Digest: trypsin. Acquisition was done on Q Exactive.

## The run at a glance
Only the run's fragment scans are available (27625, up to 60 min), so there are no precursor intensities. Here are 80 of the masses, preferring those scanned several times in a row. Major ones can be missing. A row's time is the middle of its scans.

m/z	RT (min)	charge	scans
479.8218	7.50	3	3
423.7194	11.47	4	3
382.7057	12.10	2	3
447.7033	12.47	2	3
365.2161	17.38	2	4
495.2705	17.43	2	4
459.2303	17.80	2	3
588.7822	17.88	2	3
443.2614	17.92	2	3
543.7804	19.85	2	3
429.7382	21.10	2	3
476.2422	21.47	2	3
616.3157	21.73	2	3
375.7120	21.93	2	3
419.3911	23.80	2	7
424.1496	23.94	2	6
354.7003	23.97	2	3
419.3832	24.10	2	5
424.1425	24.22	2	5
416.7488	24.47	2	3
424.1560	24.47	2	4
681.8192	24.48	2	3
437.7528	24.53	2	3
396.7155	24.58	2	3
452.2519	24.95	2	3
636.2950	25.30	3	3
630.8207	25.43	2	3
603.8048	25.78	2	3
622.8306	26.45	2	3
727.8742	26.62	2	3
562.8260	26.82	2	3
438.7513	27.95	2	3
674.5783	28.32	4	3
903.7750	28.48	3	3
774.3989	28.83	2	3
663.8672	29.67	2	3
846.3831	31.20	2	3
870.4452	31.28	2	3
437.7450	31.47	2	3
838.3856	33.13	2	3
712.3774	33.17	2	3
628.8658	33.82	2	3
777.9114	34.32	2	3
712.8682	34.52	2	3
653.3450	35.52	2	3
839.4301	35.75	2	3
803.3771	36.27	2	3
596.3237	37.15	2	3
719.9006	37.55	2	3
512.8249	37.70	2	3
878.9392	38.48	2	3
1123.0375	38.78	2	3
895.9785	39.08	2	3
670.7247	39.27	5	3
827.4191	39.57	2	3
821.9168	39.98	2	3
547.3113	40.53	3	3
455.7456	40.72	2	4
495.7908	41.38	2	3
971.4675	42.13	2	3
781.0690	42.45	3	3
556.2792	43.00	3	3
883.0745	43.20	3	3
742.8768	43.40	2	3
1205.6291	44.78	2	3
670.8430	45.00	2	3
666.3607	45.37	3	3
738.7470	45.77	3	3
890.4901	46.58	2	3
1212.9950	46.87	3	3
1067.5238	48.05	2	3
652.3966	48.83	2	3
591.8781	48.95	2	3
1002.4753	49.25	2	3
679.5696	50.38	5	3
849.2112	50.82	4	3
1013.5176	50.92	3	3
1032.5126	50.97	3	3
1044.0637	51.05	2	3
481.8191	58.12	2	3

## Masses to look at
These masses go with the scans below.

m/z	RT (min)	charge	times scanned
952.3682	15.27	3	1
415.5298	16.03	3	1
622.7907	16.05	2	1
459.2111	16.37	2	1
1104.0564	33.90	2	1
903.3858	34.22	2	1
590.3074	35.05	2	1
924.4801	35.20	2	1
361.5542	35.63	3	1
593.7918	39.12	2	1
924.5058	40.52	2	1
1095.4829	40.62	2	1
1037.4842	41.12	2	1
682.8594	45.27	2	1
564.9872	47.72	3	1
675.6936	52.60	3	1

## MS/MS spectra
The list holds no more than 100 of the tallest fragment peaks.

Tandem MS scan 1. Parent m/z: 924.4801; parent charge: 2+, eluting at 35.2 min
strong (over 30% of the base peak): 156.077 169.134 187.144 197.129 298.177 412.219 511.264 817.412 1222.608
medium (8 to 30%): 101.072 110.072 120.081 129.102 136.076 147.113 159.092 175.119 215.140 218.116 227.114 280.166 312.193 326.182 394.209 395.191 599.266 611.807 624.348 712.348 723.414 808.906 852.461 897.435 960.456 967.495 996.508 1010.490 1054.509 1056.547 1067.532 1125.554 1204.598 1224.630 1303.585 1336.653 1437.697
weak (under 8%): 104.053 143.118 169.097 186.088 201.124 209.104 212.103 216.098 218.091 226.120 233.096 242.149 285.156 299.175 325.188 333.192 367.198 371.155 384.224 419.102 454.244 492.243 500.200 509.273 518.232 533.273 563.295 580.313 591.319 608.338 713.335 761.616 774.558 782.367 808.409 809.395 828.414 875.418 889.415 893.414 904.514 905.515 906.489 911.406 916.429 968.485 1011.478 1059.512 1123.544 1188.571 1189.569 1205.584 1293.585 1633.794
Peptide: TLPVTNPASDEVIGQVAH (confidence 99%)
Assignments: {"101.072": "imm Q", "110.072": "imm H", "156.077": "y1", "169.097": "int. PA", "186.088": "int. GQ", "187.144": "a2", "197.129": "b2-H2O", "201.124": "int. VT", "209.104": "y2-H2O", "212.103": "int. NP", "215.140": "b2", "216.098": "int. TN", "227.114": "y2", "280.166": "int. PVT-H2O", "285.156": "int. GQV", "298.177": "int. PVT", "312.193": "b3", "326.182": "y3", "371.155": "int. PASD", "412.219": "int. PVTN", "454.244": "y4", "500.200": "int. PASDE", "509.273": "int. PVTNP", "511.264": "y5", "580.313": "int. PVTNPA", "599.266": "int. PASDEV", "608.338": "b6-H2O", "611.807": "y12^2+", "624.348": "y6", "723.414": "b7", "808.409": "y16-H2O^2+", "808.906": "y16-NH3^2+", "817.412": "y16^2+", "852.461": "y8", "967.495": "y9", "996.508": "b10", "1054.509": "y10", "1125.554": "b11", "1204.598": "y12-H2O", "1205.584": "y12-NH3", "1222.608": "y12", "1224.630": "b12", "1336.653": "y13", "1437.697": "y14"}

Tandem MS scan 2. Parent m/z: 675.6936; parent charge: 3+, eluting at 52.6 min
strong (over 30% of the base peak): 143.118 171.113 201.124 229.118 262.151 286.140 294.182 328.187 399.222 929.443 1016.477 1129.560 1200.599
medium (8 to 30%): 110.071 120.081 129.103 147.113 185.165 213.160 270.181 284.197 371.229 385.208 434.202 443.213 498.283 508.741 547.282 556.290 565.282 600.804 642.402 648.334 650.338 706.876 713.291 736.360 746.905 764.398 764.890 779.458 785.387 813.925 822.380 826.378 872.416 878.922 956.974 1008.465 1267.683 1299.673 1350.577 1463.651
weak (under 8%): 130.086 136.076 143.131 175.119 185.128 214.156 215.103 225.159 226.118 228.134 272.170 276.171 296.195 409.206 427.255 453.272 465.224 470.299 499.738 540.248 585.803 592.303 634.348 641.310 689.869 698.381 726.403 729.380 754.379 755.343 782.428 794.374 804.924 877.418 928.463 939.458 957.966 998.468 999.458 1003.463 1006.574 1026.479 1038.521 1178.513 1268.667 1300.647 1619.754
Peptide: GLDIVDLVALSGSHTIGDSR (confidence 99%)
Assignments: {"110.071": "imm H", "143.118": "a2", "171.113": "b2", "175.119": "y1", "185.128": "int. AL", "185.165": "int. IV-CO", "201.124": "int. LS", "213.160": "int. IV", "215.103": "int. VD", "229.118": "int. LD", "262.151": "y2", "284.197": "int. LVA", "286.140": "b3", "328.187": "int. DIV", "371.229": "a4", "399.222": "b4", "427.255": "int. VDLV", "434.202": "y4", "443.213": "int. DIVD", "465.224": "y9^2+", "470.299": "a5", "498.283": "b5", "499.738": "y10-H2O^2+", "508.741": "y10^2+", "547.282": "y5", "565.282": "y11^2+", "600.804": "y12^2+", "648.334": "y6", "650.338": "y13^2+", "706.876": "y14^2+", "726.403": "b7", "764.398": "y15^2+", "785.387": "y7", "804.924": "y16-H2O^2+", "813.925": "y16^2+", "872.416": "y8", "929.443": "y9", "998.468": "y10-H2O", "999.458": "y10-NH3", "1016.477": "y10", "1129.560": "y11", "1200.599": "y12", "1299.673": "y13"}
Probable second peptide in the scan: HMLSDEILSLAPQGGFNLHGSLLPR (4+), giving y2 272.170, b6 713.291, y7 779.458, b7 826.378, b8 939.458, y9 1006.574, y12 1267.683

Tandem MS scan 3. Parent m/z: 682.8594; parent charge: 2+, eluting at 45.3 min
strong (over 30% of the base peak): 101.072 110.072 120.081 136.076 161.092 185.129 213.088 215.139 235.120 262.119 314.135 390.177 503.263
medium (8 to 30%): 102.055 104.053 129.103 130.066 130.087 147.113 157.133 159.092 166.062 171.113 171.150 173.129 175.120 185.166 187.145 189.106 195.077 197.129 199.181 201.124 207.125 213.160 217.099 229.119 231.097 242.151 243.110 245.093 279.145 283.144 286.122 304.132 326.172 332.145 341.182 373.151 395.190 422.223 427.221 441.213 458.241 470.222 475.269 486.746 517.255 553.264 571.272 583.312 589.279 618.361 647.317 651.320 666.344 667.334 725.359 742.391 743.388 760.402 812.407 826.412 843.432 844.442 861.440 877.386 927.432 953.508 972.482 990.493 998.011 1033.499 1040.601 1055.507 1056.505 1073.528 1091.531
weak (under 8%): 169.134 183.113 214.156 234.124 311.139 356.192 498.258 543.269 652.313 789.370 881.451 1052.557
Peptide: FNQIGSLTETLAA (confidence 99%)
Assignments: {"101.072": "imm Q", "102.055": "imm E", "120.081": "imm F", "161.092": "y2", "234.124": "a2", "245.093": "b2-NH3", "262.119": "b2", "314.135": "int. TET-H2O", "332.145": "int. TET", "356.192": "int. NQI", "373.151": "b3-NH3", "390.177": "b3", "475.269": "a4", "503.263": "b4", "647.317": "b6", "742.391": "b7-H2O", "760.402": "b7", "843.432": "b8-H2O", "844.442": "y9-H2O", "861.440": "b8", "972.482": "b9-H2O", "990.493": "b9", "1073.528": "b10-H2O", "1091.531": "b10"}

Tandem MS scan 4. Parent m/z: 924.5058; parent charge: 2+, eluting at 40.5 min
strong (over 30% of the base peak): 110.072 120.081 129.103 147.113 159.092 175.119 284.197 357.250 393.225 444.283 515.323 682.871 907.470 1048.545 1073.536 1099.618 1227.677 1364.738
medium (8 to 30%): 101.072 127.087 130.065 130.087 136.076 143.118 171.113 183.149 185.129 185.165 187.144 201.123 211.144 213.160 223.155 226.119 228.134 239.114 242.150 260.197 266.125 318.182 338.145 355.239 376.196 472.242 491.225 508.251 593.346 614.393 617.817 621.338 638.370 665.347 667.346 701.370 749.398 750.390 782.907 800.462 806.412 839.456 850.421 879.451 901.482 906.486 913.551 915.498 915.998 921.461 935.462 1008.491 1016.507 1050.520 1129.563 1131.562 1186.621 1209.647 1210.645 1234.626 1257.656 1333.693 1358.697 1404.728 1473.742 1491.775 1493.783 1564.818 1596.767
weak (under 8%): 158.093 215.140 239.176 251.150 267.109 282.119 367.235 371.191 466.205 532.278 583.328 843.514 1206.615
Peptide: GLIAEHQGELWVASPLK (confidence 99%)
Assignments: {"101.072": "imm Q", "110.072": "imm H", "129.103": "y1-H2O", "130.087": "y1-NH3", "143.118": "a2", "147.113": "y1", "159.092": "imm W", "171.113": "b2", "183.149": "int. PL-CO", "185.129": "int. IA", "211.144": "int. PL", "239.114": "int. EH-CO", "260.197": "y2", "266.125": "int. HQ", "267.109": "int. EH", "284.197": "b3", "338.145": "int. AEH", "355.239": "b4", "357.250": "y3", "444.283": "y4", "466.205": "int. AEHQ", "515.323": "y5", "593.346": "a6", "614.393": "y6", "617.817": "b11^2+", "621.338": "b6", "667.346": "b12^2+", "682.871": "y12^2+", "749.398": "b7", "782.907": "y14^2+", "800.462": "y7", "806.412": "b8", "839.456": "y15^2+", "907.470": "a9", "913.551": "y8", "915.498": "p-H2O^2+", "915.998": "p-NH3^2+", "935.462": "b9", "1048.545": "b10", "1099.618": "y10", "1210.645": "y11-NH3", "1227.677": "y11", "1234.626": "b11", "1333.693": "b12", "1364.738": "y12", "1404.728": "b13", "1473.742": "b14-H2O", "1491.775": "b14", "1493.783": "y13", "1564.818": "y14"}

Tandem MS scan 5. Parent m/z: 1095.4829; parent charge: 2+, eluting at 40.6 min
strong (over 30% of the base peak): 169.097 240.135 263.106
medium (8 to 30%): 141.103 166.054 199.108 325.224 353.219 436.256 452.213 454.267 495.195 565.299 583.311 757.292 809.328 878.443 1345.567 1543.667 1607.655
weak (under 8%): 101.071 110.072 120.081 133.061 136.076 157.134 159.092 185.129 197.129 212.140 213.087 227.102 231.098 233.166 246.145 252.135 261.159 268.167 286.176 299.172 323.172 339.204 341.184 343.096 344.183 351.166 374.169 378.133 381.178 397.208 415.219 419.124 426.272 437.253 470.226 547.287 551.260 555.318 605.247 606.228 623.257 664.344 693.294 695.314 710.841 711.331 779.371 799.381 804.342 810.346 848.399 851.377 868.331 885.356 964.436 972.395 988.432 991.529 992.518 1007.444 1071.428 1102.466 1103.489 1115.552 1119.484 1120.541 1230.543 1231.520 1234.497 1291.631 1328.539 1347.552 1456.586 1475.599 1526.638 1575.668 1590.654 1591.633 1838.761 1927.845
Peptide: not identified

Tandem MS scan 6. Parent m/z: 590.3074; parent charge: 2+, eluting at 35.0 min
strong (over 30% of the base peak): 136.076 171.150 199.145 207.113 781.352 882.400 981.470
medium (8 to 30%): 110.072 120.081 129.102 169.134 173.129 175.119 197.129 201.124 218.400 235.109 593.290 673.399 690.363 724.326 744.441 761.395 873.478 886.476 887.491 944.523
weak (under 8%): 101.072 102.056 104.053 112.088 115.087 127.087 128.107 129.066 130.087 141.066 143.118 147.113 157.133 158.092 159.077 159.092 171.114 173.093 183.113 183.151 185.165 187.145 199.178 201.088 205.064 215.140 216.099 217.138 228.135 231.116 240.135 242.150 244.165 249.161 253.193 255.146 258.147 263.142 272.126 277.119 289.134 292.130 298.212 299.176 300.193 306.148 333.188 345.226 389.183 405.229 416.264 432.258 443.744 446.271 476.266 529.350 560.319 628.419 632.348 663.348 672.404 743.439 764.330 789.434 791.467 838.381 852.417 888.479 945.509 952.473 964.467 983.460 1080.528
Peptide: VVVTGMGMVMR (confidence 99%)
Assignments: {"104.053": "imm M", "112.088": "imm R-NH3", "141.066": "int. TG-H2O", "158.092": "y1-NH3", "159.077": "int. TG", "171.150": "a2", "173.129": "int. VT-CO", "175.119": "y1", "183.113": "int. VT-H2O", "199.145": "b2", "201.124": "int. VT", "231.116": "int. MV", "240.135": "int. VTG-H2O", "258.147": "int. VTG", "289.134": "y2-NH3", "298.212": "b3", "300.193": "int. VVT", "389.183": "int. VTGM", "405.229": "y3", "593.290": "y5", "724.326": "y6", "764.330": "y7-NH3", "781.352": "y7", "882.400": "y8", "981.470": "y9", "1080.528": "y10"}

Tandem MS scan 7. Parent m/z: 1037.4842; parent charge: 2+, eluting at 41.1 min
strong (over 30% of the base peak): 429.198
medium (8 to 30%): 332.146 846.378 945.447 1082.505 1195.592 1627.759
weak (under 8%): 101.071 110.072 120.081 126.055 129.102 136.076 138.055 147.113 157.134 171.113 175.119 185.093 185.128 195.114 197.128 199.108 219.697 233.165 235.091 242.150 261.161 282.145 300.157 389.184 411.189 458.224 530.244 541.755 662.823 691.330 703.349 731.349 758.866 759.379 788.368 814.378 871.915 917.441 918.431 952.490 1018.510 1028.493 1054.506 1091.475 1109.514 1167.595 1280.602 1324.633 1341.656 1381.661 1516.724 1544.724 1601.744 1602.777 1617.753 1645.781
Peptide: FLFEGHDVHIEGYTPPSE (confidence 99%)
Assignments: {"110.072": "imm H", "120.081": "imm F", "136.076": "imm Y", "171.113": "int. TP-CO", "185.093": "int. PS", "195.114": "int. PP", "199.108": "int. TP", "233.165": "a2", "235.091": "y2", "261.161": "b2", "282.145": "int. PPS", "300.157": "int. IEG", "332.146": "y3", "411.189": "y4-H2O", "429.198": "y4", "530.244": "y5", "541.755": "b9^2+", "662.823": "b11^2+", "691.330": "b12^2+", "731.349": "b6", "814.378": "b14-H2O^2+", "846.378": "b7", "871.915": "b15^2+", "945.447": "b8", "1028.493": "p-H2O^2+", "1054.506": "a9", "1082.505": "b9", "1167.595": "a10", "1195.592": "b10", "1324.633": "b11", "1381.661": "b12", "1516.724": "a13", "1544.724": "b13", "1627.759": "b14-H2O", "1645.781": "b14"}

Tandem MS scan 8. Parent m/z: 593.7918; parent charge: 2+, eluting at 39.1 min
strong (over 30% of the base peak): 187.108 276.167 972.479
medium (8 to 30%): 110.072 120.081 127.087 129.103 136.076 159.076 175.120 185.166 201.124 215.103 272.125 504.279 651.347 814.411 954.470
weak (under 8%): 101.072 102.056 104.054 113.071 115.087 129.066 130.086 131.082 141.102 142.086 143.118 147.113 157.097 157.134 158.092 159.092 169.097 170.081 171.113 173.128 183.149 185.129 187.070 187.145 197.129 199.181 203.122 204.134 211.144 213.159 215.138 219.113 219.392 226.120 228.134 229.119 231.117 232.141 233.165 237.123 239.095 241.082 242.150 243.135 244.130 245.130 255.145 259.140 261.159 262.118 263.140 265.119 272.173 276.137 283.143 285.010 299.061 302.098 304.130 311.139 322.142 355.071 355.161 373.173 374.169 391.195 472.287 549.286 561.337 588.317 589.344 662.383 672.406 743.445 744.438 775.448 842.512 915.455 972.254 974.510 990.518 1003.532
Peptide: DVGTYFLDTR (confidence 99%)
Assignments: {"120.081": "imm F", "129.103": "int. VG-CO", "131.082": "int. GT-CO", "136.076": "imm Y", "157.097": "int. VG", "158.092": "y1-NH3", "159.076": "int. GT", "175.120": "y1", "187.108": "a2", "201.124": "int. LD-CO", "215.103": "b2", "229.119": "int. LD", "233.165": "int. FL-CO", "237.123": "int. TY-CO", "244.130": "a3", "259.140": "y2-NH3", "261.159": "int. FL", "265.119": "int. TY", "272.125": "b3", "276.167": "y2", "283.143": "int. YF-CO", "304.130": "int. GTY-H2O", "311.139": "int. YF", "322.142": "int. GTY", "355.161": "b4-H2O", "373.173": "b4", "374.169": "y3-NH3", "391.195": "y3", "504.279": "y4", "651.347": "y5", "814.411": "y6", "915.455": "y7", "954.470": "y8-H2O", "972.479": "y8"}

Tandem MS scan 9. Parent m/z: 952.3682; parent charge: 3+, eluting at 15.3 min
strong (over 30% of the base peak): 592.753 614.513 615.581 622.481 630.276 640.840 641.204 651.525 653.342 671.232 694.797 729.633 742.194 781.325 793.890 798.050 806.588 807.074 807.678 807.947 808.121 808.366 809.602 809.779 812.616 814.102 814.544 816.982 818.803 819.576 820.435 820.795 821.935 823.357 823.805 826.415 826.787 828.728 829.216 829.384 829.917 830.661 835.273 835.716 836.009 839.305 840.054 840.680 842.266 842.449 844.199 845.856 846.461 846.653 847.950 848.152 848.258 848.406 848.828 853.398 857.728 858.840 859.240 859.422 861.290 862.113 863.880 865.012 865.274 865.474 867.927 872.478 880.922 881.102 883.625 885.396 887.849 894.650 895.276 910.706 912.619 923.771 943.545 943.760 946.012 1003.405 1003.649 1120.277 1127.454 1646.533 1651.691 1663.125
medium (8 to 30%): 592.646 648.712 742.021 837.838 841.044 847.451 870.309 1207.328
Peptide: no confident match

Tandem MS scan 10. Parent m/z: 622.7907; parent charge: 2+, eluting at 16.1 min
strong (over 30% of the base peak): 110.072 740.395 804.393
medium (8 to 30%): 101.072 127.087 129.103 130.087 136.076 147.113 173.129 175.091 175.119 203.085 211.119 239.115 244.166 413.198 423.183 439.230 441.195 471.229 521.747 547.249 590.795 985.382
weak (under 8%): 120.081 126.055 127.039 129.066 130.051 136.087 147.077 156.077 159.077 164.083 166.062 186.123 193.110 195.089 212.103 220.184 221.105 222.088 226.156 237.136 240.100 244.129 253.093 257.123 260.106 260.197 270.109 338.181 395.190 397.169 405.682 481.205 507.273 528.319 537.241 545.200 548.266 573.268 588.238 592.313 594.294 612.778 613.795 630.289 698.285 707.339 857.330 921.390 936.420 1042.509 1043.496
Peptide: AMTHPDGM[Oxidation]QIK (confidence 99%)
Assignments: {"101.072": "imm Q", "110.072": "imm H", "129.103": "y1-H2O", "130.087": "y1-NH3", "147.113": "y1", "175.091": "a2", "203.085": "b2", "211.119": "int. TH-CO", "221.105": "int. TH-H2O", "239.115": "int. TH", "260.197": "y2", "270.109": "int. PDG", "413.198": "a4", "423.183": "b4-H2O", "439.230": "y8-CH4SO^2+", "441.195": "b4", "471.229": "y8^2+", "528.319": "y5-CH4SO", "545.200": "int. PDGM[Oxidation]Q", "590.795": "p-CH4SO^2+", "592.313": "y5", "707.339": "y6", "740.395": "y7-CH4SO", "804.393": "y7", "857.330": "b8", "921.390": "b9-CH4SO", "985.382": "b9", "1042.509": "y9"}

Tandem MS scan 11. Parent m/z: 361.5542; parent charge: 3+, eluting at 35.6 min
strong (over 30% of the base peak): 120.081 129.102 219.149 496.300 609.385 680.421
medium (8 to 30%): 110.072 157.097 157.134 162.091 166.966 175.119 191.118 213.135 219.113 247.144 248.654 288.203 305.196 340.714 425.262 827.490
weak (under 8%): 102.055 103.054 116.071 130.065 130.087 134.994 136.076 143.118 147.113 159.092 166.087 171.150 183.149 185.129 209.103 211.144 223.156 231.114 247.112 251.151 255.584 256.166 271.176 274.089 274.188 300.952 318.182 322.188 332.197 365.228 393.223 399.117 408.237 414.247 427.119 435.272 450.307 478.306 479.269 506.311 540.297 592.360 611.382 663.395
Peptide: GVVFALAHIR (confidence 99%)
Assignments: {"110.072": "imm H", "120.081": "imm F", "129.102": "a2", "157.097": "b2", "157.134": "int. AL-CO", "175.119": "y1", "185.129": "int. AL", "191.118": "int. FA-CO", "209.103": "int. AH", "213.135": "y3^2+", "219.113": "int. FA", "219.149": "int. VF-CO", "223.156": "int. HI-CO", "247.144": "int. VF", "248.654": "y4^2+", "251.151": "int. HI", "256.166": "b3", "271.176": "y2-NH3", "288.203": "y2", "305.196": "y5^2+", "318.182": "int. VFA", "322.188": "int. LAH", "332.197": "y6-NH3^2+", "340.714": "y6^2+", "393.223": "int. ALAH", "408.237": "y3-NH3", "414.247": "y7^2+", "425.262": "y3", "435.272": "int. LAHI", "479.269": "y4-NH3", "496.300": "y4", "592.360": "y5-NH3", "609.385": "y5", "663.395": "y6-NH3", "680.421": "y6", "827.490": "y7"}

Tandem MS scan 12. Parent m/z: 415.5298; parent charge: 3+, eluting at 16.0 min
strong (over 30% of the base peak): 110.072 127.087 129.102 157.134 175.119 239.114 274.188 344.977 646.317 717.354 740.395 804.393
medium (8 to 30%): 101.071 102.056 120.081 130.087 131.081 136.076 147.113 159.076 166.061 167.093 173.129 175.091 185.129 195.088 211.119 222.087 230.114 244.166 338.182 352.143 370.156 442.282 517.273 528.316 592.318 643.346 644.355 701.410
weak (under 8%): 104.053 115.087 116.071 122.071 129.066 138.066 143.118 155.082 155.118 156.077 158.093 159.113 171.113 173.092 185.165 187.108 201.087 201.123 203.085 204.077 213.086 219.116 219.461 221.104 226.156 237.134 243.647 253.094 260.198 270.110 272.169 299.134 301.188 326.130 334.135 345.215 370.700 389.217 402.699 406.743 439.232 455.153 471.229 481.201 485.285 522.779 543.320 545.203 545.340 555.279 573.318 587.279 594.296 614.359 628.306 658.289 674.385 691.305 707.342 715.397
Same neutral mass as scan 10, at another charge and at about the same time. The peaks in common include that scan's b2, y1, y2, y5, y6, y7 and y8^2+.
Peptide: AMTHPDGM[Oxidation]QIK (confidence 95%)
Assignments: {"101.071": "imm Q", "104.053": "imm M", "110.072": "imm H", "129.102": "y1-H2O", "130.087": "y1-NH3", "147.113": "y1", "175.091": "a2", "203.085": "b2", "260.198": "y2", "270.110": "int. PDG", "352.143": "int. MTH-H2O", "370.156": "int. MTH", "370.700": "y7-CH4SO^2+", "402.699": "y7^2+", "439.232": "y8-CH4SO^2+", "471.229": "y8^2+", "528.316": "y5-CH4SO", "545.203": "int. PDGM[Oxidation]Q", "555.279": "y10-CH4SO^2+", "587.279": "y10^2+", "592.318": "y5", "643.346": "y6-CH4SO", "658.289": "int. PDGM[Oxidation]QI", "707.342": "y6", "740.395": "y7-CH4SO", "804.393": "y7"}

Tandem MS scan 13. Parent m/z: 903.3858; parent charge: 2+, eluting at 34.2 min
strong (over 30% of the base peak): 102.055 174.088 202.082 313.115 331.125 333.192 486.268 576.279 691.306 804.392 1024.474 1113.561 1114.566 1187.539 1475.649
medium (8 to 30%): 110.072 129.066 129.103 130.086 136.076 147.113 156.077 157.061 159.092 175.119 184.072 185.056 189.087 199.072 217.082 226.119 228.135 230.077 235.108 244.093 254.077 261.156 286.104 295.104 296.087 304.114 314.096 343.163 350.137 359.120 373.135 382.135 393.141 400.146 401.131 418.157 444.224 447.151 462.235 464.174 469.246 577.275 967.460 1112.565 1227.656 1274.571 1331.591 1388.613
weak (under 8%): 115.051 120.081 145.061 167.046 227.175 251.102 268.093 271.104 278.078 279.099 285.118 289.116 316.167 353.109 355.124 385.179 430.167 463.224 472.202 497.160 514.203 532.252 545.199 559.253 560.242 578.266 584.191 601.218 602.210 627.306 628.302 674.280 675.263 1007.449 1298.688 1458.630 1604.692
Peptide: NSESGGSYGYLDNEWK (confidence 99%)
Assignments: {"102.055": "imm E", "115.051": "int. GG", "129.103": "y1-H2O", "130.086": "y1-NH3", "136.076": "imm Y", "145.061": "int. SG", "147.113": "y1", "159.092": "imm W", "174.088": "a2", "184.072": "b2-H2O", "185.056": "b2-NH3", "189.087": "int. SE-CO", "199.072": "int. SE-H2O", "202.082": "b2", "217.082": "int. SE", "230.077": "int. DN", "244.093": "int. NE", "251.102": "int. SY", "286.104": "int. SES-H2O", "289.116": "int. SGGS", "304.114": "int. SES", "313.115": "b3-H2O", "314.096": "b3-NH3", "316.167": "y2-NH3", "331.125": "b3", "333.192": "y2", "343.163": "int. LDN", "359.120": "int. DNE", "400.146": "b4-H2O", "401.131": "b4-NH3", "418.157": "b4", "444.224": "y3-H2O", "462.235": "y3", "472.202": "int. LDNE", "545.199": "int. DNEW", "559.253": "y4-NH3", "576.279": "y4", "601.218": "b7-H2O", "602.210": "b7-NH3", "674.280": "y5-NH3", "691.306": "y5", "804.392": "y6", "967.460": "y7", "1007.449": "y8-NH3", "1024.474": "y8", "1187.539": "y9", "1274.571": "y10", "1331.591": "y11", "1388.613": "y12", "1458.630": "y13-NH3", "1475.649": "y13", "1604.692": "y14"}

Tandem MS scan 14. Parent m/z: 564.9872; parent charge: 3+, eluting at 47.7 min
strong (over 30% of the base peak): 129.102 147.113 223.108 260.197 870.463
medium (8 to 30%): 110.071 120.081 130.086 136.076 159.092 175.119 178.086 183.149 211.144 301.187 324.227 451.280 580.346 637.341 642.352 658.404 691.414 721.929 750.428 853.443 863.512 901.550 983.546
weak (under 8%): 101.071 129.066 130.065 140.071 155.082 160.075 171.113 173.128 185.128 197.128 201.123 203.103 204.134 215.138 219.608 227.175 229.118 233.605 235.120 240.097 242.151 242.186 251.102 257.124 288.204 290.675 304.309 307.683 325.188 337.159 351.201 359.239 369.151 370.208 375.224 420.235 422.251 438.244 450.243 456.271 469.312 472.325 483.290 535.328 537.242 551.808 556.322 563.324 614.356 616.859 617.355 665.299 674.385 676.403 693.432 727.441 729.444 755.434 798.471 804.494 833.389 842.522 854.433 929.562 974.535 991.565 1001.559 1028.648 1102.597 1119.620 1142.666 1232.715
Peptide: SYPLLQQLLAQHPGK (confidence 99%)
Assignments: {"101.071": "imm Q", "110.071": "imm H", "129.102": "y1-H2O", "130.086": "y1-NH3", "136.076": "imm Y", "147.113": "y1", "204.134": "y2", "223.108": "a2", "251.102": "b2", "301.187": "y3", "324.227": "int. PLL", "337.159": "int. AQH", "370.208": "int. LQQ", "420.235": "y4-H2O", "438.244": "y4", "450.243": "int. LAQH", "483.290": "int. LLQQ", "551.808": "y10-NH3^2+", "556.322": "b5-H2O", "580.346": "int. PLLQQ", "616.859": "y11^2+", "617.355": "y11^2+ iso1", "637.341": "y6", "693.432": "int. PLLQQL", "721.929": "y13^2+", "750.428": "y7", "863.512": "y8", "974.535": "y9-NH3", "991.565": "y9", "1102.597": "y10-NH3", "1119.620": "y10", "1232.715": "y11"}

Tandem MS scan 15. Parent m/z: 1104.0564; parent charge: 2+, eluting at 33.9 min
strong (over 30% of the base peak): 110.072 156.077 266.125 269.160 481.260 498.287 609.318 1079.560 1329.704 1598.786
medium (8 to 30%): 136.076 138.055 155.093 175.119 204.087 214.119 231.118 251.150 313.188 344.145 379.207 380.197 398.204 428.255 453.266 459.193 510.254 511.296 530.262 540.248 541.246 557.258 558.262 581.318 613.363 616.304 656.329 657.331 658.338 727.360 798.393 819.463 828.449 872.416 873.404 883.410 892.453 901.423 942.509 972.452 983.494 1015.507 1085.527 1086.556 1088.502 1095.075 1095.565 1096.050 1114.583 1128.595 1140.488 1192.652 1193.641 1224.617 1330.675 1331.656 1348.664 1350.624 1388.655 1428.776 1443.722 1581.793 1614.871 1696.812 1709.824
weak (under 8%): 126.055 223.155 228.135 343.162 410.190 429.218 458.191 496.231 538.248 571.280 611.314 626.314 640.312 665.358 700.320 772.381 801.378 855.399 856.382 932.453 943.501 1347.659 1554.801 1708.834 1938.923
Peptide: VMIHQPLGGYQGQATDIEIH (confidence 99%)
Assignments: {"110.072": "imm H", "136.076": "imm Y", "156.077": "y1", "228.135": "int. LGG", "231.118": "b2", "251.150": "y2-H2O", "269.160": "y2", "379.207": "int. IHQ", "380.197": "y3-H2O", "398.204": "y3", "453.266": "a4", "481.260": "b4", "510.254": "int. MIHQ", "511.296": "y4", "609.318": "b5", "626.314": "y5", "727.360": "y6", "798.393": "y7", "819.463": "b7", "855.399": "y16-NH3^2+", "932.453": "y17^2+", "983.494": "y9", "1224.617": "b11", "1388.655": "y13", "1581.793": "b15", "1598.786": "y15", "1696.812": "b16", "1708.834": "y16-H2O", "1709.824": "y16-NH3", "1938.923": "b18"}

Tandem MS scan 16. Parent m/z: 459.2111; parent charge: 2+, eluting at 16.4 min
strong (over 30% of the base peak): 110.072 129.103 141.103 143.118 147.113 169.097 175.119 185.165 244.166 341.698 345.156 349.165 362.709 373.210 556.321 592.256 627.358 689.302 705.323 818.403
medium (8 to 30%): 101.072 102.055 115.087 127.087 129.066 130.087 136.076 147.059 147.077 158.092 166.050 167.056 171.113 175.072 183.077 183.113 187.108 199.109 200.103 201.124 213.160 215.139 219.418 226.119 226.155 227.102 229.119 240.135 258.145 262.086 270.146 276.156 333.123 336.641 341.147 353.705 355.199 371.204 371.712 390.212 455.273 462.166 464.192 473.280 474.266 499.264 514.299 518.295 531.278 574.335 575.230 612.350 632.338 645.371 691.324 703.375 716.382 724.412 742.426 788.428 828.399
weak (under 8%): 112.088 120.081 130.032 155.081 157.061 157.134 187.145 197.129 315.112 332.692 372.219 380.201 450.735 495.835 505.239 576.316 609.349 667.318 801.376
Peptide: IDPQDC[Propionamide]R (confidence 99%)
Assignments: {"101.072": "imm Q", "112.088": "imm R-NH3", "158.092": "y1-NH3", "175.119": "y1", "201.124": "a2", "229.119": "b2", "336.641": "y5-NH3^2+", "341.147": "int. DPQ", "345.156": "y5^2+", "349.165": "y2", "464.192": "y3", "575.230": "y4-NH3", "592.256": "y4", "689.302": "y5"}

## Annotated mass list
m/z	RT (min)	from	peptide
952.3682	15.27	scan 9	no label
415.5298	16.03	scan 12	AMTHPDGM[Oxidation]QIK
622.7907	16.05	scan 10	AMTHPDGM[Oxidation]QIK
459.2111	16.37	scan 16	IDPQDC[Propionamide]R
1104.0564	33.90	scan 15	VMIHQPLGGYQGQATDIEIH
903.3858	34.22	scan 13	NSESGGSYGYLDNEWK
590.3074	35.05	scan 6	VVVTGMGMVMR
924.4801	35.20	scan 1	TLPVTNPASDEVIGQVAH
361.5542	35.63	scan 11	GVVFALAHIR
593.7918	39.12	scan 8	DVGTYFLDTR
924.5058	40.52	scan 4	GLIAEHQGELWVASPLK
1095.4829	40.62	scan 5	no label
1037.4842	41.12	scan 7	FLFEGHDVHIEGYTPPSE
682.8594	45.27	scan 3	FNQIGSLTETLAA
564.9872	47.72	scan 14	SYPLLQQLLAQHPGK
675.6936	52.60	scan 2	GLDIVDLVALSGSHTIGDSR